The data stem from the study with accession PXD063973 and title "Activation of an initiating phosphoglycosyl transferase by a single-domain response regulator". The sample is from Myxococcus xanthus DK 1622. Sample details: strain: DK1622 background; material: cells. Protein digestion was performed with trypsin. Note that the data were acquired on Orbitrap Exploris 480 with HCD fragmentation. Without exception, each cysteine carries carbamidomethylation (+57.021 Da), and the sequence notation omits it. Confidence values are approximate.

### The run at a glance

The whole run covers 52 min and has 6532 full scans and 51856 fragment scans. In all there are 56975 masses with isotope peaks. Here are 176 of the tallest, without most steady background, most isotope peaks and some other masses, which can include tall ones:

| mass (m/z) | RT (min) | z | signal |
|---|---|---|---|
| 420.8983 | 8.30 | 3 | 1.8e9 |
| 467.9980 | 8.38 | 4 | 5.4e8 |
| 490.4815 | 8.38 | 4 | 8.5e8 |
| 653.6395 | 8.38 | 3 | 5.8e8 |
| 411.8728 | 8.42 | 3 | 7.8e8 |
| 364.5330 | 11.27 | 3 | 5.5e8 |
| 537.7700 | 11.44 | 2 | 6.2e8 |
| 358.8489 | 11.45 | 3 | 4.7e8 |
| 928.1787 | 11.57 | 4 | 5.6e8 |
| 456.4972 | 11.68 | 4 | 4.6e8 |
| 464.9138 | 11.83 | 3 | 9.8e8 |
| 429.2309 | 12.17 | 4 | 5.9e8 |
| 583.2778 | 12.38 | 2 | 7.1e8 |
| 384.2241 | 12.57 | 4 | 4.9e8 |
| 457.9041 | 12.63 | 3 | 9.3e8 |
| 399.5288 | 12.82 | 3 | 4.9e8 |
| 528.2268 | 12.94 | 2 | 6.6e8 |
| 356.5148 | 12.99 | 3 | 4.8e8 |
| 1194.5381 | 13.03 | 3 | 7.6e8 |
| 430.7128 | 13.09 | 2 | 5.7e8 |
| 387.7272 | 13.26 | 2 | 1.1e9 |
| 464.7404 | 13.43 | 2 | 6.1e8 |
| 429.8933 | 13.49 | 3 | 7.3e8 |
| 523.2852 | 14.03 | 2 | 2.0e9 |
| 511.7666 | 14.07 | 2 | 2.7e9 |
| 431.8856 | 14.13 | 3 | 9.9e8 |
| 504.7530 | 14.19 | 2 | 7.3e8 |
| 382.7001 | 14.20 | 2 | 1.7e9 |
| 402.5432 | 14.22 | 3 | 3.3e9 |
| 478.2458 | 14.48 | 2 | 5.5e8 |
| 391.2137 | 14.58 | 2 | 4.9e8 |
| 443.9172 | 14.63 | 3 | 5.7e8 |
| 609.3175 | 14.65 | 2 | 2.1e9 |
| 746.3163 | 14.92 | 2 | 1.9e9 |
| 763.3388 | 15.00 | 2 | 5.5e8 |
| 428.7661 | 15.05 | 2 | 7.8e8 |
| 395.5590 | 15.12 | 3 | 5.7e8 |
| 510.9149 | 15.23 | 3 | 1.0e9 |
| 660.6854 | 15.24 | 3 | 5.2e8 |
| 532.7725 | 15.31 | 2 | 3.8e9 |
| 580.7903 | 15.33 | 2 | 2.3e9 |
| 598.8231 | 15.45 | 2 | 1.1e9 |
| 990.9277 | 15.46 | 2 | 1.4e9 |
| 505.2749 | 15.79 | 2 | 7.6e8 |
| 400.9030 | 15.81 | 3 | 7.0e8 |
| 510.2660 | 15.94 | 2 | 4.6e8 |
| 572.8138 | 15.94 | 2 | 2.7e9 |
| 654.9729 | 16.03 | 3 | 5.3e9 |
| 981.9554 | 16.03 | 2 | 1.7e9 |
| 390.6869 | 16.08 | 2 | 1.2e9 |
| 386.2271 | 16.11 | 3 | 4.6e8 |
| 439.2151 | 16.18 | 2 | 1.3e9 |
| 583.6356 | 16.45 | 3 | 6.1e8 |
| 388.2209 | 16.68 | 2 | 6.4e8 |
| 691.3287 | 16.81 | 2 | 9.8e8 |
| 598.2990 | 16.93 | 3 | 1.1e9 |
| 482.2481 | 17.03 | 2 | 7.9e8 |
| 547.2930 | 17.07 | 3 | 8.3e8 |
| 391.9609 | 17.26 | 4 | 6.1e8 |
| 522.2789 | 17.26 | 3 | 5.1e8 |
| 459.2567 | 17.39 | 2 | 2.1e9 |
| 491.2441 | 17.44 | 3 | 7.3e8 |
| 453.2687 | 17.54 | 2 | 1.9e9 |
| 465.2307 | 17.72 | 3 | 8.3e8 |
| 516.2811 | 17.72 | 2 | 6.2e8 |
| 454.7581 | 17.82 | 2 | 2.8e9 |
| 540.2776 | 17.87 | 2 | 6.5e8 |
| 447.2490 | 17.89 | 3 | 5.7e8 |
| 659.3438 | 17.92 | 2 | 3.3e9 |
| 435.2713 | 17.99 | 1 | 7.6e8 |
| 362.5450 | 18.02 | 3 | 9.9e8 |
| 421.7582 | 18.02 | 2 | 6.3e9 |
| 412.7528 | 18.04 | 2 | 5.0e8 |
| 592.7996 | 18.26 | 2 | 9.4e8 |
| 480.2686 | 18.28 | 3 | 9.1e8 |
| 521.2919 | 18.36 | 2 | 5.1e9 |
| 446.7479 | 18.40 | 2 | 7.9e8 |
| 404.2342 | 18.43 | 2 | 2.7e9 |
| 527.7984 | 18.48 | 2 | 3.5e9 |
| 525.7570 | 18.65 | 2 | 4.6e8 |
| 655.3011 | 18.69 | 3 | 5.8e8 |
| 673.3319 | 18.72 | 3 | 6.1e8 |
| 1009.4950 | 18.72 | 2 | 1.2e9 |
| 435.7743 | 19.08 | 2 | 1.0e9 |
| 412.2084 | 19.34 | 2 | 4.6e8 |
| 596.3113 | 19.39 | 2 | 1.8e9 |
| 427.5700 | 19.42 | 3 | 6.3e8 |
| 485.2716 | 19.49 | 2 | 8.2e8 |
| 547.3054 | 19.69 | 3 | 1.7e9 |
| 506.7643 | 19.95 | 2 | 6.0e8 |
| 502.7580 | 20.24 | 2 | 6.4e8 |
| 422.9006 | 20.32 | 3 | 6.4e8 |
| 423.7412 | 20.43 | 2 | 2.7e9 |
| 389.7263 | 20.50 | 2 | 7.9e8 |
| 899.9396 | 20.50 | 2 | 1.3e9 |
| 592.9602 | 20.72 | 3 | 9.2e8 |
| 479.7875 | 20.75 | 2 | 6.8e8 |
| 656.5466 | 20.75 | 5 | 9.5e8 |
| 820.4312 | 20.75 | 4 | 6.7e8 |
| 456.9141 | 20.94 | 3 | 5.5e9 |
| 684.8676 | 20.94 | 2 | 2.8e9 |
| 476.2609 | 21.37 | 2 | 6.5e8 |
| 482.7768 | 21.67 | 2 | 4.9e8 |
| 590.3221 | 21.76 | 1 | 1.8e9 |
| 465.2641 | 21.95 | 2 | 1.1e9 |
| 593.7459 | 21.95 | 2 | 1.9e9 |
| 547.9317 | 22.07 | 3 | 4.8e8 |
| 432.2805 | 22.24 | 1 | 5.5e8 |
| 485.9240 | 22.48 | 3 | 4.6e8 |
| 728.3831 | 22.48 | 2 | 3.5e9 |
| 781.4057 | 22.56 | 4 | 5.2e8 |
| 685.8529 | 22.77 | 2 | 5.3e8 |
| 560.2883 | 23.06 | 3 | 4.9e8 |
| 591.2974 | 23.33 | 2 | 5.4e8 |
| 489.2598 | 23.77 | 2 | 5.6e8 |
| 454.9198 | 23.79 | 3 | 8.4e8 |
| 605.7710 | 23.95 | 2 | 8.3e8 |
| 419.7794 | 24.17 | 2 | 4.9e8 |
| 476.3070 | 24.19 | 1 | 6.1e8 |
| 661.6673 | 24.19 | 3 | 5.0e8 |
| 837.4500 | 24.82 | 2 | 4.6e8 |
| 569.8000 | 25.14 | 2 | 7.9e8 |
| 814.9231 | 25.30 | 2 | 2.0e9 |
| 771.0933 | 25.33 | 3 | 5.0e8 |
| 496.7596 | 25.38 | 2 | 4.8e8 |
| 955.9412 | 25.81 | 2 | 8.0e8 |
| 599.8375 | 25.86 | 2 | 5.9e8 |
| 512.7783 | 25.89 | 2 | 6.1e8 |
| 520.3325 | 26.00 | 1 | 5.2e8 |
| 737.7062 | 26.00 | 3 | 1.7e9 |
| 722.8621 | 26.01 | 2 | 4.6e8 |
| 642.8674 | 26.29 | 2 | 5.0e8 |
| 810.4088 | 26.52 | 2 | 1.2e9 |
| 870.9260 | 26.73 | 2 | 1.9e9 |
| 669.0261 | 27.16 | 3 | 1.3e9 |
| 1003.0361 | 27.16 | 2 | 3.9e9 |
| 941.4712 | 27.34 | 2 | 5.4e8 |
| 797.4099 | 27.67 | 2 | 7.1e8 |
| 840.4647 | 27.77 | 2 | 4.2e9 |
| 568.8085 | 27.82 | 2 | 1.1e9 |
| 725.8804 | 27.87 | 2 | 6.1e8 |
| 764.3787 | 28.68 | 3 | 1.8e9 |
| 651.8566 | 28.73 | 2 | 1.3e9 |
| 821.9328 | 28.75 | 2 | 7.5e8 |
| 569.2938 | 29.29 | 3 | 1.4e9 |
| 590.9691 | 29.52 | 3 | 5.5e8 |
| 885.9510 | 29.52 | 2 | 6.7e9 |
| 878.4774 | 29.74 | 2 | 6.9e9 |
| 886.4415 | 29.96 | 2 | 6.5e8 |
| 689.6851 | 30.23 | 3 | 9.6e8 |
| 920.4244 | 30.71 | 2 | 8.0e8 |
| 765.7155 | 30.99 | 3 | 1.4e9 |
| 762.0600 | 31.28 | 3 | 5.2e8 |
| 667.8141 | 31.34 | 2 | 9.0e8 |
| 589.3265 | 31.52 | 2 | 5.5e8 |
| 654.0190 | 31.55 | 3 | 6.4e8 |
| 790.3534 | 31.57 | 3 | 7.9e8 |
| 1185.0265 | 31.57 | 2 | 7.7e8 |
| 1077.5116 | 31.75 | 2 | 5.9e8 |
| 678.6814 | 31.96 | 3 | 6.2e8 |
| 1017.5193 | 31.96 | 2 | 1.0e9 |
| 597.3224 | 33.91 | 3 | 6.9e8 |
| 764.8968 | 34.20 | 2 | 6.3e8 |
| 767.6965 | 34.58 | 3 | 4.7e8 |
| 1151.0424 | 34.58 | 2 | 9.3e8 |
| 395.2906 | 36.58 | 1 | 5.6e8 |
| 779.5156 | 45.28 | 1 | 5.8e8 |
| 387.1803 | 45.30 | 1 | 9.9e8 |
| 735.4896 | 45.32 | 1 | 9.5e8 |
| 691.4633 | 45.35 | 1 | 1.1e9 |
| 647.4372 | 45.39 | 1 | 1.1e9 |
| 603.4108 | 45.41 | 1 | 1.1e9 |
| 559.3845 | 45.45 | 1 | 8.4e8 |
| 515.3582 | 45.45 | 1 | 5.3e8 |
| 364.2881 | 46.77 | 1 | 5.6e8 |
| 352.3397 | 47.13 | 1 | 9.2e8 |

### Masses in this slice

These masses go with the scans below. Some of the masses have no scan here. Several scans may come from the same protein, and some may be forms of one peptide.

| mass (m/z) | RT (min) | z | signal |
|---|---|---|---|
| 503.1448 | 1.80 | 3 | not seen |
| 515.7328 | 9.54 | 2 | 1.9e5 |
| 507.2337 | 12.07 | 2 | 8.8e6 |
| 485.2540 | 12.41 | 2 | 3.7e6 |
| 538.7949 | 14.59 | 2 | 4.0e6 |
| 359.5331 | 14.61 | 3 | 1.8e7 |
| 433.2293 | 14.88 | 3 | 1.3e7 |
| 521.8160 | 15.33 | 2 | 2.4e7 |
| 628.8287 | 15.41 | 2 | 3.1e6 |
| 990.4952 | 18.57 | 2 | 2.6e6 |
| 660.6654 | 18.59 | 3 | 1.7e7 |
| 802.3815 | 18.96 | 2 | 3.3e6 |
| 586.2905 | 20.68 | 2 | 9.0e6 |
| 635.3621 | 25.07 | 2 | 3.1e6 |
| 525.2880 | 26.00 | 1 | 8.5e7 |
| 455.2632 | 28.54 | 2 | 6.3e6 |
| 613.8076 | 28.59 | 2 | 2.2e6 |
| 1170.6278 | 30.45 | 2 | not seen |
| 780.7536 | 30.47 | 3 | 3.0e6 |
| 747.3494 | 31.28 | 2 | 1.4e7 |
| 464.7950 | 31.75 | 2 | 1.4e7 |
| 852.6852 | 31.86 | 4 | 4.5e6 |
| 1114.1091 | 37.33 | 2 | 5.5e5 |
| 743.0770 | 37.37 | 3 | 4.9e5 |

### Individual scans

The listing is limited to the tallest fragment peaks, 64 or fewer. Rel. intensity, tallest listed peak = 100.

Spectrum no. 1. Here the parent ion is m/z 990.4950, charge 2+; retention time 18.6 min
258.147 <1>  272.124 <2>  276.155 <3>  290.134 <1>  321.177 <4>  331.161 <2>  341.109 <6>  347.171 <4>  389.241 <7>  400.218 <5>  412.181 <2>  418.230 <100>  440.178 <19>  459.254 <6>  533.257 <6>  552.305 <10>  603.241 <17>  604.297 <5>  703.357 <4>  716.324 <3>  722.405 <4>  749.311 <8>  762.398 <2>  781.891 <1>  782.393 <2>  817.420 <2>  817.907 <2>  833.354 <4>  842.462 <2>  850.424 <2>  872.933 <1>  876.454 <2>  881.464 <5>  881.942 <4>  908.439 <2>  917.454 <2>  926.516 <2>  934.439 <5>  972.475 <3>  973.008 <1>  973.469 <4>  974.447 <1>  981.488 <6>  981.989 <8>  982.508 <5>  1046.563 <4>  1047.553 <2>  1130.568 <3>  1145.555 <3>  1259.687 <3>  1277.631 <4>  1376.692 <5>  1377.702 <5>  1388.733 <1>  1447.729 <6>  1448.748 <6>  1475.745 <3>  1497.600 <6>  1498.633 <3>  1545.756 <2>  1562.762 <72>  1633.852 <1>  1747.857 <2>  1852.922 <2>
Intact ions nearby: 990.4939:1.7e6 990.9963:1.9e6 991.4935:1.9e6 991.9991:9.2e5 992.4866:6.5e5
Putative peptide: FAQASSEGRPVFVADPSSK
Conf.: 0.99
Other contenders: none close
Protein: Cell division protein PomZ (pomZ, Q1DEM0)
Annotation: 321.18 y3 | 418.23 y4 | 533.26 y5 | 604.30 y6 | 703.36 y7 | 850.42 y8 | 1046.56 y10 | 1259.69 y12 | 1388.73 y13 | 1475.75 y14 | 817.42 y16 2+ | 347.17 b3 | 934.44 b9 | 1130.57 b11 | 1277.63 b12 | 1376.69 b13 | 1447.73 b14 | 1562.76 b15 | 781.89 b15 2+ | 917.45 b18 2+ | 400.22 y4-H2O | 872.93 y17-NH3 2+ | 1545.76 b15-NH3 | 908.44 b18-H2O 2+ | 981.49 p-H2O 2+ | 981.99 p-NH3 2+ | 272.12 internal PSS | 782.39 b15 2+ isotope | 1377.70 b13 isotope

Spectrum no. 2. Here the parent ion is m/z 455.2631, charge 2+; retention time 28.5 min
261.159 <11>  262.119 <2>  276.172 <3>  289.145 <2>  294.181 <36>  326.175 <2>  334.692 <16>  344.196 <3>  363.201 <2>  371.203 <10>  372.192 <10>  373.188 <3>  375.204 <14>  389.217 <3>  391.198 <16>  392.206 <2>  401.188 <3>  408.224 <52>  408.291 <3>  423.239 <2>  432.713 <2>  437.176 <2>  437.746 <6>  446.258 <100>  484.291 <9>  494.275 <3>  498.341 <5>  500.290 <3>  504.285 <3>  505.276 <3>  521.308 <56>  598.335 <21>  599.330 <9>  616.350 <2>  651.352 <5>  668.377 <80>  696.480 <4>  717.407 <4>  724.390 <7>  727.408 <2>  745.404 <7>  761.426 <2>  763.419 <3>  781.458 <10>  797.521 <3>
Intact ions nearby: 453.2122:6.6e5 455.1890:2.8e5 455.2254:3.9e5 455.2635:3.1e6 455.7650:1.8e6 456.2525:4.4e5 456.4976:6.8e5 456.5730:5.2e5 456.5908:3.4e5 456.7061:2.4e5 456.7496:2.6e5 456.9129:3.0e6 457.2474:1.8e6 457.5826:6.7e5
Putative peptide: QLFLNFK
Conf.: 0.99
Other contenders: none close
Protein: Cell division protein PomZ (pomZ, Q1DEM0)
Annotation: 294.18 y2 | 408.22 y3 | 521.31 y4 | 261.16 y4 2+ | 668.38 y5 | 334.69 y5 2+ | 781.46 y6 | 389.22 b3 | 616.35 b5 | 763.42 b6 | 276.17 y2-H2O | 391.20 y3-NH3 | 504.29 y4-NH3 | 651.35 y5-NH3 | 326.18 y5-NH3 2+ | 371.20 b3-H2O | 372.19 b3-NH3 | 484.29 b4-H2O | 598.34 b5-H2O | 745.40 b6-H2O | 446.26 p-H2O 2+ | 262.12 internal NF | 375.20 internal FLN

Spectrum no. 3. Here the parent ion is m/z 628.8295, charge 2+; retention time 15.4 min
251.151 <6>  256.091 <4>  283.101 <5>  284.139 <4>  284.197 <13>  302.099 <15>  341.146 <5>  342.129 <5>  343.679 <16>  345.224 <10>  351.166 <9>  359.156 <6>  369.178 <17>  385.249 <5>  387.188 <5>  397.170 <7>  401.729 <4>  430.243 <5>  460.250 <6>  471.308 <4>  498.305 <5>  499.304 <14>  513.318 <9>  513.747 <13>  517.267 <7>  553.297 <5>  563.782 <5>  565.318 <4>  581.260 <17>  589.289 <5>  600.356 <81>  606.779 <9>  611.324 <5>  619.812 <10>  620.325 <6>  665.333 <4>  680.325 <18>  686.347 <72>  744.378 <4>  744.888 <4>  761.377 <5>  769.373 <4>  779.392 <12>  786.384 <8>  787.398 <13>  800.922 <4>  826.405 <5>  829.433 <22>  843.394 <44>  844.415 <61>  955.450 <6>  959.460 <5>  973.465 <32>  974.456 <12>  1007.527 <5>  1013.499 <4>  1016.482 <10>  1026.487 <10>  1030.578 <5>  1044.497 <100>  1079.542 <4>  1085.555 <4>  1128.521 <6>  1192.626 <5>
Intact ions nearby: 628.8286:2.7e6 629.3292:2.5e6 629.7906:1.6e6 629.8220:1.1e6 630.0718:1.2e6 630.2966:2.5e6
Putative peptide: LVAEGTPEDVAR
Conf.: 0.99
Other contenders: none close
Protein: UvrABC system protein A (uvrA, Q1D9R5)
Annotation: 345.22 y3 | 460.25 y4 | 589.29 y5 | 686.35 y6 | 343.68 y6 2+ | 787.40 y7 | 844.42 y8 | 973.47 y9 | 1044.50 y10 | 284.20 b3 | 769.37 y7-H2O | 826.41 y8-H2O | 955.45 y9-H2O | 1026.49 y10-H2O | 513.75 y10-H2O 2+ | 563.78 y11-NH3 2+ | 553.30 b6-H2O | 779.39 b8-H2O | 619.81 p-H2O 2+ | 620.33 p-NH3 2+ | 342.13 internal PED | 359.16 internal AEGT

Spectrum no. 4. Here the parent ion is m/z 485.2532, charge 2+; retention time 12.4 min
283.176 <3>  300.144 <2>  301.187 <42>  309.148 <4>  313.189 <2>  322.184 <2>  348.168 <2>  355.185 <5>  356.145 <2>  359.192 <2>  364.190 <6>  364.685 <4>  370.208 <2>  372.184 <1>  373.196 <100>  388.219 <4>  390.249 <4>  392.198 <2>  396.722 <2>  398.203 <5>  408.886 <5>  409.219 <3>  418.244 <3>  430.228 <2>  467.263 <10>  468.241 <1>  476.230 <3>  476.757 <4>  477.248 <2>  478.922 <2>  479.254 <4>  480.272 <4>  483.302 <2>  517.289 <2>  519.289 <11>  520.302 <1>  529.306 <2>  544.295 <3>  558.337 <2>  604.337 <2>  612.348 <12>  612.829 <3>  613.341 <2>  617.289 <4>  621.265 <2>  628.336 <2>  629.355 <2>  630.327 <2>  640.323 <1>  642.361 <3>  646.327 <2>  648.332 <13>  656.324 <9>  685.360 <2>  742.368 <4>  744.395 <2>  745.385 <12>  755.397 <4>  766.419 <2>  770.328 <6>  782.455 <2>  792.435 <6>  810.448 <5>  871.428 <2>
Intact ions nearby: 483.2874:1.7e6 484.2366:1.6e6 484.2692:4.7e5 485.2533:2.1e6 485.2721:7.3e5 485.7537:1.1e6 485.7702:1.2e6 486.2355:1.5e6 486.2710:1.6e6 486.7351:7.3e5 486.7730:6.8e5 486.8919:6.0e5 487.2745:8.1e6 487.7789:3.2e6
Putative peptide: [Gln->pyro-Glu]-QIPEESRK
Conf.: 0.60
Other contenders: anything else (0.40)
Protein: Cell division protein PomZ (pomZ, Q1DEM0), if the peptide is right
Annotation: 390.25 y3 | 519.29 y4 | 648.33 y5 | 745.39 y6 | 373.20 y6 2+ | 630.33 y5-H2O | 364.19 y6-H2O 2+ | 364.69 y6-NH3 2+ | 356.15 internal PEE

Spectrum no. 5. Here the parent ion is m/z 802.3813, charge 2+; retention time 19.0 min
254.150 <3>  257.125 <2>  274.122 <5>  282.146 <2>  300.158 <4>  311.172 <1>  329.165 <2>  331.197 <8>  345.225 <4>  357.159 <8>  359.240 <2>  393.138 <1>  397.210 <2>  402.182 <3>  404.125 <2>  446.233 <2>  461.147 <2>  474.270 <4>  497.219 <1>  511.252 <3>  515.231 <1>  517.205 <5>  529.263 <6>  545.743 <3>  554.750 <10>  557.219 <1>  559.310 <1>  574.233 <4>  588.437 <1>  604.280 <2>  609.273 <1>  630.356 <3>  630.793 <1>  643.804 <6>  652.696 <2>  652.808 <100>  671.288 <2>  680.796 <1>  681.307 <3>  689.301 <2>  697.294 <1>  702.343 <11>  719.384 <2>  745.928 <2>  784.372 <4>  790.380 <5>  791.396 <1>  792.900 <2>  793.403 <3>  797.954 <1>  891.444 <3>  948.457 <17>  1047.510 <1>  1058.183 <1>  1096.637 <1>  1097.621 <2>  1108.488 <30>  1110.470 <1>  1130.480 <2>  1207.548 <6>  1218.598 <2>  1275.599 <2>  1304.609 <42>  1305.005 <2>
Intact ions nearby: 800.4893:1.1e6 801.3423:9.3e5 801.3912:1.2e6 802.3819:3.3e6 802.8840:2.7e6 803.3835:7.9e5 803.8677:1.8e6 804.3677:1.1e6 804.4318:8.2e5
Putative peptide: EAVPVCGTCGVEAVR
Conf.: 0.99
Other contenders: none close
Protein: UvrABC system protein A (uvrA, Q1D9R5)
Annotation: 345.23 y3 | 474.27 y4 | 630.36 y6 | 790.38 y7 | 891.44 y8 | 948.46 y9 | 1108.49 y10 | 554.75 y10 2+ | 1207.55 y11 | 604.28 y11 2+ | 1304.61 y12 | 652.81 y12 2+ | 702.34 y13 2+ | 300.16 b3 | 397.21 b4 | 1130.48 b11 | 545.74 y10-H2O 2+ | 643.80 y12-H2O 2+ | 282.15 b3-H2O | 357.16 internal PVC | 515.23 internal PVCGT

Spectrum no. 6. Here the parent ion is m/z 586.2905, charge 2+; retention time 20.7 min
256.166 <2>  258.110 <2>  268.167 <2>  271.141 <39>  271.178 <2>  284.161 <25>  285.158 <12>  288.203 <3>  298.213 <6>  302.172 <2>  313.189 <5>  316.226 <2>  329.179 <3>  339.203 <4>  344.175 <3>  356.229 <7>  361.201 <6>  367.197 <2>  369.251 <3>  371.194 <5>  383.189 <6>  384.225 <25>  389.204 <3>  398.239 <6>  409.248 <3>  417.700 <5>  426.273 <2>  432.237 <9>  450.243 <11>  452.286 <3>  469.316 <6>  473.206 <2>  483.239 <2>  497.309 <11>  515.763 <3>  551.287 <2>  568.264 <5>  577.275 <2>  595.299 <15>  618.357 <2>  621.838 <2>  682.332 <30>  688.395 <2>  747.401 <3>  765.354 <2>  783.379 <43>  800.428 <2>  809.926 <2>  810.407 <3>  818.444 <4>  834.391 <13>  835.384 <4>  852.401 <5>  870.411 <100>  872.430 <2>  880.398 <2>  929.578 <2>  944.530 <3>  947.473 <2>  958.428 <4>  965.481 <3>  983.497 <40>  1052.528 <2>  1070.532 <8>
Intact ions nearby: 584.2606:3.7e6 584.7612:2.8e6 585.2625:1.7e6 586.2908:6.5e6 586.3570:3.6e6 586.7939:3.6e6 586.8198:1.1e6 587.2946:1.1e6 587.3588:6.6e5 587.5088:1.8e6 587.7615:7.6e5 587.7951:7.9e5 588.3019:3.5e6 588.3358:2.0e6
Putative peptide: TSLSTSYAWR
Conf.: 0.99
Other contenders: none close
Protein: Cell division protein PomZ (pomZ, Q1DEM0)
Annotation: 361.20 y2 | 432.24 y3 | 595.30 y4 | 682.33 y5 | 783.38 y6 | 870.41 y7 | 983.50 y8 | 1070.53 y9 | 302.17 b3 | 389.20 b4 | 344.18 y2-NH3 | 383.19 y6-H2O 2+ | 852.40 y7-H2O | 965.48 y8-H2O | 1052.53 y9-H2O | 284.16 b3-H2O | 371.19 b4-H2O

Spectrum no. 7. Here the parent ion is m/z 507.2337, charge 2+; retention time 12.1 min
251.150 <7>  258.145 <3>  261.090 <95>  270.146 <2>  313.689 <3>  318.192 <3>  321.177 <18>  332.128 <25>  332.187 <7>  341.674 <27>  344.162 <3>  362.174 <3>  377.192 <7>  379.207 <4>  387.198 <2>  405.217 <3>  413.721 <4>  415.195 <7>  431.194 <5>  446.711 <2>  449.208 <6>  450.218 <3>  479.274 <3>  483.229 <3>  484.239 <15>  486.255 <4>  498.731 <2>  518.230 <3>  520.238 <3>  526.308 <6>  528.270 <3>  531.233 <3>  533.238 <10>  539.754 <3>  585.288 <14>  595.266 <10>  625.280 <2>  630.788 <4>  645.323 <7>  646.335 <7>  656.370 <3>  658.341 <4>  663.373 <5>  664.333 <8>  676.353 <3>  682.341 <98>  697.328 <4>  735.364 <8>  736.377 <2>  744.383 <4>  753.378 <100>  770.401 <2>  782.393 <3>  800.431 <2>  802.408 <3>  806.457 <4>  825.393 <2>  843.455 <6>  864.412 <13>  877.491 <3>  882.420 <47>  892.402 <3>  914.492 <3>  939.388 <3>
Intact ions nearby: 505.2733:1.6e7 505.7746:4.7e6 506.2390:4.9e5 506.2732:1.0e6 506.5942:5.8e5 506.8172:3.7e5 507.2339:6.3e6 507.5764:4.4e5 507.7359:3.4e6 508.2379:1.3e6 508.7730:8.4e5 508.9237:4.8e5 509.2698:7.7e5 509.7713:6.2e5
Putative peptide: MEAPTYSSK
Conf.: 0.99
Other contenders: none close
Protein: Cell division protein PomZ (pomZ, Q1DEM0)
Annotation: 321.18 y3 | 484.24 y4 | 585.29 y5 | 682.34 y6 | 341.67 y6 2+ | 753.38 y7 | 377.19 y7 2+ | 882.42 y8 | 261.09 b2 | 332.13 b3 | 664.33 y6-H2O | 735.36 y7-H2O | 864.41 y8-H2O | 270.15 internal APT
Looks chimeric with: VAVVQDGTPK [z=2] - 645.32 y6 | 770.40 b8 | 843.46 y8 | 914.49 y9

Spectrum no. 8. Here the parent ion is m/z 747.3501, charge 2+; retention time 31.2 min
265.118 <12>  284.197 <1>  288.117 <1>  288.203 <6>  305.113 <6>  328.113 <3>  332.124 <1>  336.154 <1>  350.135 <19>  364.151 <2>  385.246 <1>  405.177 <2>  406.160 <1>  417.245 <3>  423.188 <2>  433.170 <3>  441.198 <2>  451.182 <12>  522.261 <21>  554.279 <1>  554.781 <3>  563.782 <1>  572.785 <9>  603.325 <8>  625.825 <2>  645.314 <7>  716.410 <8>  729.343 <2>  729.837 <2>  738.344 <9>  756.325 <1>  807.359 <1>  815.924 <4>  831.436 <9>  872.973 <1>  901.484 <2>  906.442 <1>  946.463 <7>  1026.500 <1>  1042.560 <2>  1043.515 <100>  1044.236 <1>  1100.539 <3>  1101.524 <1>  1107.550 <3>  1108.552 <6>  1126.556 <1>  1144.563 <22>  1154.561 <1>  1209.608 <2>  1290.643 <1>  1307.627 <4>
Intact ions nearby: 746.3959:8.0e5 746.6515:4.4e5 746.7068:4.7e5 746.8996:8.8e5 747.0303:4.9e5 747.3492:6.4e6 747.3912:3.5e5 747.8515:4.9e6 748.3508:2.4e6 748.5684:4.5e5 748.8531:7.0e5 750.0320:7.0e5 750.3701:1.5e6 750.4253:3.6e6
Putative peptide: DAYTPDDIWELR
Conf.: 0.99
Other contenders: none close
Protein: Cell division protein PomZ (pomZ, Q1DEM0)
Annotation: 288.20 y2 | 417.25 y3 | 603.33 y4 | 716.41 y5 | 831.44 y6 | 946.46 y7 | 1043.52 y8 | 522.26 y8 2+ | 1144.56 y9 | 572.79 y9 2+ | 1307.63 y10 | 350.14 b3 | 451.18 b4 | 1126.56 y9-H2O | 563.78 y9-H2O 2+ | 645.31 y10-H2O 2+ | 332.12 b3-H2O | 433.17 b4-H2O | 423.19 a4 | 738.34 p-H2O 2+ | 265.12 internal YT | 328.11 internal PDD | 336.15 internal AYT | 441.20 internal PDDI | 756.33 internal PDDIWE

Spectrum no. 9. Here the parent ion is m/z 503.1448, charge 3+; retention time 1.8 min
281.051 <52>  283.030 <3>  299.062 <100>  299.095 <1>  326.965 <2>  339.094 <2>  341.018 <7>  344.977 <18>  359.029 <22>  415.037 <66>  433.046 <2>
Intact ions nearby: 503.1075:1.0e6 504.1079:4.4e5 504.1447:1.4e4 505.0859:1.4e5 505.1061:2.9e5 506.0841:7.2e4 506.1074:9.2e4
Putative peptide: unidentified

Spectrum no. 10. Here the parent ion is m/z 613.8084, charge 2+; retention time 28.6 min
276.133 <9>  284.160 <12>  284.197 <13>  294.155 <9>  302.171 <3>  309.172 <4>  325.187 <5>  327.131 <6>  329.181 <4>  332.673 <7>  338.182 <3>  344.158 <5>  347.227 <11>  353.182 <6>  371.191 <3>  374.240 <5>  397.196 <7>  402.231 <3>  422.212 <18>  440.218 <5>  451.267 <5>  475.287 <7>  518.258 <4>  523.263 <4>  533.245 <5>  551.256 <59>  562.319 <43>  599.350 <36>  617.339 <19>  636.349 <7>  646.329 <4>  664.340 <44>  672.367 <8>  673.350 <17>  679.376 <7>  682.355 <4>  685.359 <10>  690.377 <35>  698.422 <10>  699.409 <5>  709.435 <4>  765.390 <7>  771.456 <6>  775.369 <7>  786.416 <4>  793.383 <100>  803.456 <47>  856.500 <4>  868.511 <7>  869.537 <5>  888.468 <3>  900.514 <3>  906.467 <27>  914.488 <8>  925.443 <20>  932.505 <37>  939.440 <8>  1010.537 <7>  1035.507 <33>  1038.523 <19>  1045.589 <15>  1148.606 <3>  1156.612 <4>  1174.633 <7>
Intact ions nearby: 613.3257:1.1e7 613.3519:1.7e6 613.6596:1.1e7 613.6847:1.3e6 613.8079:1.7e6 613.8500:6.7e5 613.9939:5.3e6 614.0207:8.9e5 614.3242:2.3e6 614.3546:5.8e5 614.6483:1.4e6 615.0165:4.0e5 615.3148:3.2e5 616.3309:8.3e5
Putative peptide: STLMDEVLYR
Conf.: 0.90
Other contenders: none close
Protein: UvrABC system protein A (uvrA, Q1D9R5)
Annotation: 338.18 y2 | 451.27 y3 | 679.38 y5 | 925.44 y7 | 1038.52 y8 | 302.17 b3 | 284.16 b3-H2O

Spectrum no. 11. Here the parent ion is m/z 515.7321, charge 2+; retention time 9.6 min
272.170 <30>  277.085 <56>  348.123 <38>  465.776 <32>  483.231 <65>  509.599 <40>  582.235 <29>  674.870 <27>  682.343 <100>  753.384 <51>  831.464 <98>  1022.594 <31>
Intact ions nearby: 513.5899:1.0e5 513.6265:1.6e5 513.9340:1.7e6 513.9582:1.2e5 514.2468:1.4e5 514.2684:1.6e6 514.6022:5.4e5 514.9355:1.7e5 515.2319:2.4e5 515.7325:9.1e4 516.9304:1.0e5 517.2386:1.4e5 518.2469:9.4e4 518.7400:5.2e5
Putative peptide: M[Oxidation]EAPTYSSK isolated at M+1
Conf.: 0.60
Other contenders: anything else (0.40)
Protein: Cell division protein PomZ (pomZ, Q1DEM0), if the peptide is right
Annotation: 682.34 y6 | 753.38 y7 | 277.09 b2 | 348.12 b3 | 483.23 p-CH4SO 2+

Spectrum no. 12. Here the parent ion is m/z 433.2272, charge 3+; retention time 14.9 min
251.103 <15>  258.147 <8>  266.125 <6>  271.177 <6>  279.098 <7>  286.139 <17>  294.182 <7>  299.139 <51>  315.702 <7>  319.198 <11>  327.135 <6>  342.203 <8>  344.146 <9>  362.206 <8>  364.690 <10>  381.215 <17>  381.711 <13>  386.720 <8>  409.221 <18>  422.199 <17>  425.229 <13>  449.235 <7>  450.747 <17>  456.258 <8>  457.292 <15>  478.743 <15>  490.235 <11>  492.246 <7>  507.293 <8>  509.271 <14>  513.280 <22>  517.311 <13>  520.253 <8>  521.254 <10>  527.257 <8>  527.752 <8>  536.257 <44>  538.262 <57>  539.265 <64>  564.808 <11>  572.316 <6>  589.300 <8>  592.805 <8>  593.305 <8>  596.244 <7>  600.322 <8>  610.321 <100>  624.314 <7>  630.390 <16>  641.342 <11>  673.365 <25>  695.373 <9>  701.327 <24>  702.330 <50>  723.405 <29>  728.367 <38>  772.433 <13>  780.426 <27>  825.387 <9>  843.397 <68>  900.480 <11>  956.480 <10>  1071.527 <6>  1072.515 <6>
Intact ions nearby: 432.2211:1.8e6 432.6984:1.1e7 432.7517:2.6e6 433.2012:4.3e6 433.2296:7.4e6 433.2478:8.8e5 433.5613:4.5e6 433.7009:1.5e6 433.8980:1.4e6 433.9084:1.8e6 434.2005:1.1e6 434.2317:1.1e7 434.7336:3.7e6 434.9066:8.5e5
Putative peptide: LIDLDSQGHATK
Conf.: 0.90
Other contenders: none close
Protein: Cell division protein PomZ (pomZ, Q1DEM0)
Annotation: 319.20 y3 | 456.26 y4 | 513.28 y5 | 641.34 y6 | 728.37 y7 | 364.69 y7 2+ | 843.40 y8 | 422.20 y8 2+ | 956.48 y9 | 478.74 y9 2+ | 1071.53 y10 | 536.26 y10 2+ | 592.81 y11 2+ | 342.20 b3 | 624.31 y6-NH3 | 527.26 y10-H2O 2+ | 527.75 y10-NH3 2+ | 825.39 b8-NH3 | 266.13 internal GHA | 344.15 internal DLD | 593.31 y11 2+ isotope

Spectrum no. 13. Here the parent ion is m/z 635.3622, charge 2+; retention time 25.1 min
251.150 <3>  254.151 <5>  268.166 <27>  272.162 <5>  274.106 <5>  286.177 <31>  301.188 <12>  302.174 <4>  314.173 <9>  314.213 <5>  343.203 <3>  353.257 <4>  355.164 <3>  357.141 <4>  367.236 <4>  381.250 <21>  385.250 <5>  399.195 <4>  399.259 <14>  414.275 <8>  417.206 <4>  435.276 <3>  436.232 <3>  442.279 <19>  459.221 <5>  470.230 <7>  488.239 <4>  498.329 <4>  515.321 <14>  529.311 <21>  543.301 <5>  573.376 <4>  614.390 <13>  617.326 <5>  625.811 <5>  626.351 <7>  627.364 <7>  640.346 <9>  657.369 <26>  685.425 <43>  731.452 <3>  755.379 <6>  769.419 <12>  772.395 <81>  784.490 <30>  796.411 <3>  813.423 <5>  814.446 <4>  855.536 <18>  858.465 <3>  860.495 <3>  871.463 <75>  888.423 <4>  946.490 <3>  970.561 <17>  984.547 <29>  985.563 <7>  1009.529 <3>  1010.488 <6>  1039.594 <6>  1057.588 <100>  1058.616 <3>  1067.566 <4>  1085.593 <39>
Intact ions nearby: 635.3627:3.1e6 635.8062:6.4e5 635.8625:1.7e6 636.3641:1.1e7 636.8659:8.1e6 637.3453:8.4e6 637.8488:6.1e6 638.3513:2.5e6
Putative peptide: AITLVDQSPLGR
Conf.: 0.99
Other contenders: none close
Protein: UvrABC system protein A (uvrA, Q1D9R5)
Annotation: 442.28 y4 | 529.31 y5 | 657.37 y6 | 772.40 y7 | 871.46 y8 | 436.23 y8 2+ | 984.55 y9 | 1085.59 y10 | 543.30 y10 2+ | 286.18 b3 | 399.26 b4 | 498.33 b5 | 640.35 y6-NH3 | 268.17 b3-H2O | 381.25 b4-H2O | 626.35 p-H2O 2+

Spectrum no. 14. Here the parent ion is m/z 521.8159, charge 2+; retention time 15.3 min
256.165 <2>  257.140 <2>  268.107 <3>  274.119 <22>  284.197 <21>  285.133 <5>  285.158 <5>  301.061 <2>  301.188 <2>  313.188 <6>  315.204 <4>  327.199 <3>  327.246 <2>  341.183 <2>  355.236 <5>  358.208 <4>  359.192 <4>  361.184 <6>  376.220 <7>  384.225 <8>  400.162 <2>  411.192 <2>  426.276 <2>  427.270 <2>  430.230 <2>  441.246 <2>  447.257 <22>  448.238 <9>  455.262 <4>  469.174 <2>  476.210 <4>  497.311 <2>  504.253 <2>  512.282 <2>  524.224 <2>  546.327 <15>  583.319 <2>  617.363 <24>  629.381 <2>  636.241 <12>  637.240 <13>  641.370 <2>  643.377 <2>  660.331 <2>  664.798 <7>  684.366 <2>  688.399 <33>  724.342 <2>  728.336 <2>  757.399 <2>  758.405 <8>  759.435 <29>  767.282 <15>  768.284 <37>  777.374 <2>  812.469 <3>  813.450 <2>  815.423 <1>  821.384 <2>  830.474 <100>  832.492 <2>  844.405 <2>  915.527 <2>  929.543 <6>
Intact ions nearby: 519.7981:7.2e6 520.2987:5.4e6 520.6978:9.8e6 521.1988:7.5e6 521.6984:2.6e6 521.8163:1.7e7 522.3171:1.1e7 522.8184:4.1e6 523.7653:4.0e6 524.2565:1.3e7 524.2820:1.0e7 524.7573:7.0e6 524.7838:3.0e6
Putative peptide: LVAAAAVAQTK
Conf.: 0.99
Other contenders: none close
Protein: Cell division protein PomZ (pomZ, Q1DEM0)
Annotation: 376.22 y3 | 447.26 y4 | 546.33 y5 | 617.36 y6 | 688.40 y7 | 759.44 y8 | 830.47 y9 | 929.54 y10 | 284.20 b3 | 355.24 b4 | 426.28 b5 | 497.31 b6 | 358.21 y3-H2O | 359.19 y3-NH3 | 430.23 y4-NH3 | 812.47 y9-H2O | 813.45 y9-NH3 | 285.16 internal AAAA | 313.19 internal VAAA

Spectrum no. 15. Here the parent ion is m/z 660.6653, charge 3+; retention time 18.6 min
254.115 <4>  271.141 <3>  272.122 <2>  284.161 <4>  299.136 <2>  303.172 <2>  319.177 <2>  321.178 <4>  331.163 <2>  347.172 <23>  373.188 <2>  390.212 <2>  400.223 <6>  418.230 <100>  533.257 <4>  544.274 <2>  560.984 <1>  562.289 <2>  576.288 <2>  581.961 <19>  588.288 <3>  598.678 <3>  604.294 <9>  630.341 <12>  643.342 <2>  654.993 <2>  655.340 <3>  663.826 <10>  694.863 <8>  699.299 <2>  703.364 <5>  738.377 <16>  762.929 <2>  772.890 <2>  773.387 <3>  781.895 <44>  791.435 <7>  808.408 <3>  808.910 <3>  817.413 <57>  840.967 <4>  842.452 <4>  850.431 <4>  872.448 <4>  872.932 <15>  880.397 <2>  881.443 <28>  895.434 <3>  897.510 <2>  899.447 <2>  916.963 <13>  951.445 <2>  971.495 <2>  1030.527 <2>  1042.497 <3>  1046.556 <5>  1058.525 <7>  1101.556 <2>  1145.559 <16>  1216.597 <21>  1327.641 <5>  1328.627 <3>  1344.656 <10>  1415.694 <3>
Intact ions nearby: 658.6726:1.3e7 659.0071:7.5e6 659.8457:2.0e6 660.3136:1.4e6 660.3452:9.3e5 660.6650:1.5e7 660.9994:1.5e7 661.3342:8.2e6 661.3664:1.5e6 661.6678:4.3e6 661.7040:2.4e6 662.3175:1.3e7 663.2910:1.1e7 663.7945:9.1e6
Same neutral mass as scan 1, in a different charge state and at about the same time. Recurring here: that scan's y3, y4, y5, y6, y7, y8, y10 and y16 2+.
Putative peptide: FAQASSEGRPVFVADPSSK
Conf.: 0.99
Other contenders: none close
Protein: Cell division protein PomZ (pomZ, Q1DEM0)
Annotation: 321.18 y3 | 418.23 y4 | 533.26 y5 | 604.29 y6 | 703.36 y7 | 850.43 y8 | 1046.56 y10 | 630.34 y12 2+ | 694.86 y13 2+ | 738.38 y14 2+ | 817.41 y16 2+ | 881.44 y17 2+ | 916.96 y18 2+ | 347.17 b3 | 400.22 y4-H2O | 773.39 y15-NH3 2+ | 808.41 y16-H2O 2+ | 872.93 y17-NH3 2+ | 319.18 a3 | 654.99 p-NH3 3+ | 254.12 internal PSS-H2O | 271.14 internal AQA | 272.12 internal PSS | 808.91 y16-H2O 2+ isotope

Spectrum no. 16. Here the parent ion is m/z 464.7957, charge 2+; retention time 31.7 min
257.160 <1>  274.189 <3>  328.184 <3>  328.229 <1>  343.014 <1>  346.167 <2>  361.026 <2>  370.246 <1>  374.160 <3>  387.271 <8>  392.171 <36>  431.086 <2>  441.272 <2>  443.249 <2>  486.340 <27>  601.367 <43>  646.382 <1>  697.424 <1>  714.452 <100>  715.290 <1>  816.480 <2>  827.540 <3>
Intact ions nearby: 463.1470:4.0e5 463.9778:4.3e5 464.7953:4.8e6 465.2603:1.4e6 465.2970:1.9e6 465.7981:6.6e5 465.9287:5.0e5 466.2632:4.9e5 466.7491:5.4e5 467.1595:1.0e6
Putative peptide: TLLDVLVR
Conf.: 0.99
Other contenders: none close
Protein: Cell division protein PomZ (pomZ, Q1DEM0)
Annotation: 274.19 y2 | 387.27 y3 | 486.34 y4 | 601.37 y5 | 714.45 y6 | 827.54 y7 | 328.23 b3 | 443.25 b4 | 257.16 y2-NH3 | 370.25 y3-NH3 | 697.42 y6-NH3 | 441.27 internal LLDV

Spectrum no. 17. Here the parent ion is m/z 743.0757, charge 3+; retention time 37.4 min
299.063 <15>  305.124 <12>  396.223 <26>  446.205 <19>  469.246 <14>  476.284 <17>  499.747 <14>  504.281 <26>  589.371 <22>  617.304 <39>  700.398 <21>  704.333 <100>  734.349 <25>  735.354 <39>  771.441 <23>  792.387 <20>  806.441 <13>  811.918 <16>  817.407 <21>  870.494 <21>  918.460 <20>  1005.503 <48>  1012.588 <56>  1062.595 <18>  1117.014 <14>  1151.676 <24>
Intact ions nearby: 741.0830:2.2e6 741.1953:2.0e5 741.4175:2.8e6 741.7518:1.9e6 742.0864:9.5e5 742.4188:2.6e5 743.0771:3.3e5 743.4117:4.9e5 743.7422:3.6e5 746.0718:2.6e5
Putative peptide: LGLGYLPLGQPLSTLSGGEAQR
Conf.: 0.90
Other contenders: none close
Protein: UvrABC system protein A (uvrA, Q1D9R5)
Annotation: 617.30 y6 | 704.33 y7 | 817.41 y8 | 918.46 y9 | 1005.50 y10 | 504.28 b5 | 1012.59 b10 | 476.28 a5 | 396.22 internal PLGQ

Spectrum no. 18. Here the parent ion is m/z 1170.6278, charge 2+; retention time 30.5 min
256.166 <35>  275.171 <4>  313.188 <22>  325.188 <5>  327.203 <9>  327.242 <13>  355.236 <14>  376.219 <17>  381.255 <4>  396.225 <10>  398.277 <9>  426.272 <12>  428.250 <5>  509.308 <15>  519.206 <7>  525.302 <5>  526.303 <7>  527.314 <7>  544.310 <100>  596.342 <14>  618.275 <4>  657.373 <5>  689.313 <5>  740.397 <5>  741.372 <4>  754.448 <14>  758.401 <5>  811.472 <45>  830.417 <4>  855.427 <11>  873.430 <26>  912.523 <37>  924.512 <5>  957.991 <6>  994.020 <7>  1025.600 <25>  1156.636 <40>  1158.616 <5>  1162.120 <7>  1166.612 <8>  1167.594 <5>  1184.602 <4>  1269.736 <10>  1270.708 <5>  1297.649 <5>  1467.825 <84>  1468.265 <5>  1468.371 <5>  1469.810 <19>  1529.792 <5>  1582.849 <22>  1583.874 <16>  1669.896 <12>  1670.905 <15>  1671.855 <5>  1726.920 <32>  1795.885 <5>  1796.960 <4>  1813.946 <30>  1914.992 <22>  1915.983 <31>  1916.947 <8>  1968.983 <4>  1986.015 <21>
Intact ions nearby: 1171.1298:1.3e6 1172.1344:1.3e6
Putative peptide: IAAVATSGSDPTIMLTGPIPATQK
Conf.: 0.99
Other contenders: none close
Protein: Acetyl-CoA acetyltransferase family protein (MXAN_6988, Q1CWX1)
Annotation: 275.17 y2 | 376.22 y3 | 544.31 y5 | 754.45 y7 | 811.47 y8 | 912.52 y9 | 1025.60 y10 | 1156.64 y11 | 1269.74 y12 | 1467.83 y14 | 1582.85 y15 | 1669.90 y16 | 1726.92 y17 | 1813.95 y18 | 1914.99 y19 | 957.99 y19 2+ | 1986.02 y20 | 256.17 b3 | 355.24 b4 | 426.27 b5 | 527.31 b6 | 758.40 b9 | 873.43 b10 | 1184.60 b13 | 1529.79 b16 | 1796.96 b19 | 526.30 y5-H2O | 1968.98 y20-NH3 | 509.31 b6-H2O | 596.34 b7-H2O | 740.40 b9-H2O | 855.43 b10-H2O | 1166.61 b13-H2O | 1297.65 b14-H2O | 327.24 a4 | 398.28 a5 | 1162.12 p-NH3 2+ | 313.19 internal AAVA | 1670.91 y16 isotope | 1915.98 y19 isotope

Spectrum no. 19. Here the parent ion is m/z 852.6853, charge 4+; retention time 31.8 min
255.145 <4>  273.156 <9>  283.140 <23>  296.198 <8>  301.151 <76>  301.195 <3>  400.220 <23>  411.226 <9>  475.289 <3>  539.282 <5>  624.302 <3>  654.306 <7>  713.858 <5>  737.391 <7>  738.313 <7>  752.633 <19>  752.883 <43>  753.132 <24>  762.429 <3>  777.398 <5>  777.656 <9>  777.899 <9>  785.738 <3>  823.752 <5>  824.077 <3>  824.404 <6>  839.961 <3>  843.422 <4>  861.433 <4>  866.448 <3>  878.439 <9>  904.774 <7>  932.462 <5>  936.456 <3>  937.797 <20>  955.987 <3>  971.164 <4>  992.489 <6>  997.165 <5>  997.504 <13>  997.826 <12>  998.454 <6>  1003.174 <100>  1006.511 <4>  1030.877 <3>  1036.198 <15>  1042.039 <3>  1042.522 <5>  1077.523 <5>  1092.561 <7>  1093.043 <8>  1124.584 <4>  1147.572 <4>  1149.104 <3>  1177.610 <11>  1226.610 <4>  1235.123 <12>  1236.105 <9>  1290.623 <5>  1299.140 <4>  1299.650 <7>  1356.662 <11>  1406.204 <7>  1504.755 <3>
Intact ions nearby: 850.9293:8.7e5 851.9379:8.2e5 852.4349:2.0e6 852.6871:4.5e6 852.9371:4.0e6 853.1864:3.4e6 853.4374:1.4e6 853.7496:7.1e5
Putative peptide: NSVVPVVDQN[Deamidated]GLTVLDHDELMRPDSTVASLGK isolated at M+1
Conf.: 0.90
Other contenders: none close
Protein: Acetyl-CoA acetyltransferase family protein (MXAN_6988, Q1CWX1)
Annotation: 475.29 y5 | 762.43 y8 | 878.44 y16 2+ | 624.30 y17 3+ | 992.49 y18 2+ | 1042.04 y19 2+ | 1092.56 y20 2+ | 1149.10 y21 2+ | 1177.61 y22 2+ | 1235.12 y23 2+ | 823.75 y23 3+ | 1299.14 y24 2+ | 866.45 y24 3+ | 1356.66 y25 2+ | 904.77 y25 3+ | 1406.20 y26 2+ | 937.80 y26 3+ | 1003.17 y28 3+ | 1036.20 y29 3+ | 777.40 y29 4+ | 301.15 b3 | 400.22 b4 | 1226.61 y23-NH3 2+ | 1290.62 y24-NH3 2+ | 283.14 b3-H2O | 273.16 a3 | 296.20 internal VVP | 411.23 internal PVVD | 539.28 internal PVVDQ | 654.31 internal PVVDQN[Deamidated] | 1299.65 y24 2+ isotope

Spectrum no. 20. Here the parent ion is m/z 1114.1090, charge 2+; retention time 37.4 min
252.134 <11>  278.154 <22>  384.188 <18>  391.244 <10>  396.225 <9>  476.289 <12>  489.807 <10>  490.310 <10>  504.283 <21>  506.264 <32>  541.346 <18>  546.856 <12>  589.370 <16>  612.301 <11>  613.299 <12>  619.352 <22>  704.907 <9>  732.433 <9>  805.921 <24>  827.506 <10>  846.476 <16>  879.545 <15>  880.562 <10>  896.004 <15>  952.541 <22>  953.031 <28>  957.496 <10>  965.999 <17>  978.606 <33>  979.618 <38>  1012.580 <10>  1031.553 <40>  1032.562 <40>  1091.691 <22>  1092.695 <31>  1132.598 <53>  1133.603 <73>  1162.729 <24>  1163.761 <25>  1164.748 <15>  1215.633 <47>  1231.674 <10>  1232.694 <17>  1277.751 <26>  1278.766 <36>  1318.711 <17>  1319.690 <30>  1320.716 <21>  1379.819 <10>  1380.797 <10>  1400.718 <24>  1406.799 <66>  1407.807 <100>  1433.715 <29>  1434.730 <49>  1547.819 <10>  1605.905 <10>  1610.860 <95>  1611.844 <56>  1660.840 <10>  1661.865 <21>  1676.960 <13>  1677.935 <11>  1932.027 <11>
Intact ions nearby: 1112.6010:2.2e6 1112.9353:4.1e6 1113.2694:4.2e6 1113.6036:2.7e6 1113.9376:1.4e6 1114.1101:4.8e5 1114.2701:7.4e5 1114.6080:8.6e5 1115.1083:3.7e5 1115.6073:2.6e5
Putative peptide: LGLGYLPLGQPLSTLSGGEAQR
Conf.: 0.60
Other contenders: anything else (0.40)
Protein: UvrABC system protein A (uvrA, Q1D9R5), if the peptide is right
Annotation: 1215.63 y12 | 1400.72 y14 | 1610.86 y16 | 805.92 y16 2+ | 504.28 b5 | 827.51 b8 | 1012.58 b10 | 476.29 a5
Looks chimeric with: ALVTRPQLVLADEPTANLDSVTGQNIIDLMK [z=3] - 278.15 y2 | 506.26 y4 | 541.35 b5 | 619.35 y5 | 732.43 y6 | 846.48 y7 | 879.55 b8 | 978.61 b9 | 1031.55 y9 | 1091.69 b10 | 1132.60 y10 | 1162.73 b11 | 1231.67 y11 | 1277.75 b12 | 1318.71 y12 | 1406.80 b13

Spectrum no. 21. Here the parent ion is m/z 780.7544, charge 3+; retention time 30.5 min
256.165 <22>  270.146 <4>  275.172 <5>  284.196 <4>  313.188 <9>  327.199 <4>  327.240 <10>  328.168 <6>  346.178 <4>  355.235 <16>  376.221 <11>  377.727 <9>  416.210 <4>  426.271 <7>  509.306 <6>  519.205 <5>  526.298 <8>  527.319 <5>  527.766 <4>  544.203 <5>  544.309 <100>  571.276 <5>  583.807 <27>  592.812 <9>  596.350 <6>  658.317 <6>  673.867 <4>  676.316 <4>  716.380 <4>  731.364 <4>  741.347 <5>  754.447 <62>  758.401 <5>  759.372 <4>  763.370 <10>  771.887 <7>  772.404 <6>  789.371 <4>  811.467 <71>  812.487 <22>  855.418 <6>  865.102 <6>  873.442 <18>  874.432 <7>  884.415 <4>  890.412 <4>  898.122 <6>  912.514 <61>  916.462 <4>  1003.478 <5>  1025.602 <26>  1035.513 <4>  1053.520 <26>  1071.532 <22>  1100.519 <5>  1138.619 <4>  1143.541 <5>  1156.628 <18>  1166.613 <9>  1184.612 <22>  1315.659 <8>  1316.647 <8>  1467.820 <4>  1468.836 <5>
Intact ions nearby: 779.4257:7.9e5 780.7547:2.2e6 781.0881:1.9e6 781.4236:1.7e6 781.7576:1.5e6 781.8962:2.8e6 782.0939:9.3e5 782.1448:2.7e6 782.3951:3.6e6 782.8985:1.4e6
Same neutral mass as scan 18, in a different charge state and at about the same time. Recurring here: that scan's y3, y5, y7, y8, y9, y10, y11 and y14.
Putative peptide: IAAVATSGSDPTIMLTGPIPATQK
Conf.: 0.99
Other contenders: none close
Protein: Acetyl-CoA acetyltransferase family protein (MXAN_6988, Q1CWX1)
Annotation: 275.17 y2 | 376.22 y3 | 544.31 y5 | 754.45 y7 | 377.73 y7 2+ | 811.47 y8 | 912.51 y9 | 1025.60 y10 | 1156.63 y11 | 1467.82 y14 | 256.17 b3 | 355.24 b4 | 426.27 b5 | 527.32 b6 | 758.40 b9 | 873.44 b10 | 1071.53 b12 | 1184.61 b13 | 1315.66 b14 | 526.30 y5-H2O | 1138.62 y11-H2O | 509.31 b6-H2O | 596.35 b7-H2O | 855.42 b10-H2O | 1053.52 b12-H2O | 1166.61 b13-H2O | 327.24 a4 | 270.15 internal PAT | 313.19 internal AAVA | 328.17 internal TIM-H2O | 346.18 internal TIM

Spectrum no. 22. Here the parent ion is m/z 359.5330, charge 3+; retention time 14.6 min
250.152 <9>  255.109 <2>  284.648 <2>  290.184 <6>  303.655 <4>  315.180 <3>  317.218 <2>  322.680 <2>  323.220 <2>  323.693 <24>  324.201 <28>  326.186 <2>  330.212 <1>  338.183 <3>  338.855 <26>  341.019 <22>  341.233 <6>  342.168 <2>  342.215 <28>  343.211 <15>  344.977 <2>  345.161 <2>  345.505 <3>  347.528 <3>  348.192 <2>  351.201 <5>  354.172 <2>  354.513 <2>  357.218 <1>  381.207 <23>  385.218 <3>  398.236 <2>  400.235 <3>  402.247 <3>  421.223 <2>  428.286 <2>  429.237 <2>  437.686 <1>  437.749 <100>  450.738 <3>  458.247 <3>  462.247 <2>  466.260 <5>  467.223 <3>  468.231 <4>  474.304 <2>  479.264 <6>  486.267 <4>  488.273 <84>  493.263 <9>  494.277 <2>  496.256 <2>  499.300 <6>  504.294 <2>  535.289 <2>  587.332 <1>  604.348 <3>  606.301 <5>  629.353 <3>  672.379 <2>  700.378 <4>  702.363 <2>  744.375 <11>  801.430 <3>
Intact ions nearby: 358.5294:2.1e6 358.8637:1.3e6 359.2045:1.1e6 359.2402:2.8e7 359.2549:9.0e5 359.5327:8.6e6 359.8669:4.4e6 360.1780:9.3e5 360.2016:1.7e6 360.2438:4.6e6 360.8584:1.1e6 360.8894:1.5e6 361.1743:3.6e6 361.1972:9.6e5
Putative peptide: TTLDRFPAR
Conf.: 0.99
Other contenders: none close
Protein: Cell division protein PomZ (pomZ, Q1DEM0)
Annotation: 343.21 y3 | 323.69 y5 2+ | 381.21 y6 2+ | 437.75 y7 2+ | 488.27 y8 2+ | 326.19 y3-NH3 | 629.35 y5-NH3 | 315.18 y5-NH3 2+ | 744.38 y6-NH3 | 429.24 y7-NH3 2+ | 479.26 y8-H2O 2+ | 385.22 internal LDR | 486.27 internal TLDR

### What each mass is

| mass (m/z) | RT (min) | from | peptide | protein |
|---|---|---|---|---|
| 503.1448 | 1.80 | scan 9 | unknown | - |
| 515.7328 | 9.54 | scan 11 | M[Oxidation]EAPTYSSK isolated at M+1 (uncertain) | pomZ, if the peptide is right |
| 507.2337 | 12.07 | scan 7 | MEAPTYSSK | pomZ |
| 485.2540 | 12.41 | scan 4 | [Gln->pyro-Glu]-QIPEESRK (uncertain) | pomZ, if the peptide is right |
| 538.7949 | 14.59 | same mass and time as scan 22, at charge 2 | TTLDRFPAR | pomZ |
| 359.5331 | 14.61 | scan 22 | TTLDRFPAR | pomZ |
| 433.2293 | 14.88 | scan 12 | LIDLDSQGHATK | pomZ |
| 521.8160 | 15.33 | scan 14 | LVAAAAVAQTK | pomZ |
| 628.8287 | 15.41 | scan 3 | LVAEGTPEDVAR | uvrA |
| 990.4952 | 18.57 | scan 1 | FAQASSEGRPVFVADPSSK | pomZ |
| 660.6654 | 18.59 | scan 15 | FAQASSEGRPVFVADPSSK | pomZ |
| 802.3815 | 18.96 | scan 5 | EAVPVCGTCGVEAVR | uvrA |
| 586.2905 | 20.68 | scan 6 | TSLSTSYAWR | pomZ |
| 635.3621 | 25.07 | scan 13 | AITLVDQSPLGR | uvrA |
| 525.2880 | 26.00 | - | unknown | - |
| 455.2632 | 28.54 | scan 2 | QLFLNFK | pomZ |
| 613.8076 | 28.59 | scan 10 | STLMDEVLYR | uvrA |
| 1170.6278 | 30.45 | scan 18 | IAAVATSGSDPTIMLTGPIPATQK | Acetyl-CoA acetyltransferase family protein (Q1CWX1) |
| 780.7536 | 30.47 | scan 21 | IAAVATSGSDPTIMLTGPIPATQK | Acetyl-CoA acetyltransferase family protein (Q1CWX1) |
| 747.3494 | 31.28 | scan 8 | DAYTPDDIWELR | pomZ |
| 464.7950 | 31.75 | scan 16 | TLLDVLVR | pomZ |
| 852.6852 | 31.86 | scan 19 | NSVVPVVDQN[Deamidated]GLTVLDHDELMRPDSTVASLGK isolated at M+1 | Acetyl-CoA acetyltransferase family protein (Q1CWX1) |
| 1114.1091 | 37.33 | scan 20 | LGLGYLPLGQPLSTLSGGEAQR (uncertain) | uvrA, if the peptide is right |
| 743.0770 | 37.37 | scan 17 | LGLGYLPLGQPLSTLSGGEAQR | uvrA |

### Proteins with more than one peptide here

- Scans 1, 2, 6, 7, 8, 12, 14, 15, 16 and 22: 9 peptides of Cell division protein PomZ (pomZ, Q1DEM0). These scans cover residues 1-9, 29-49, 55-61, 67-76, 86-97, 109-116, 269-287 and 303-313 of its 319 residues. Scans 4 and 11 may belong here too.
- Scans 3, 5, 10, 13 and 17: 5 peptides of UvrABC system protein A (uvrA, Q1D9R5). These scans cover residues 115-129, 626-635, 663-674, 795-816 and 893-904 of its 1767 residues. Scan 20 may belong here too.
- Scans 18, 19 and 21: 2 peptides of Acetyl-CoA acetyltransferase family protein (MXAN_6988, Q1CWX1). These scans cover residues 189-220 and 286-309 of its 403 residues.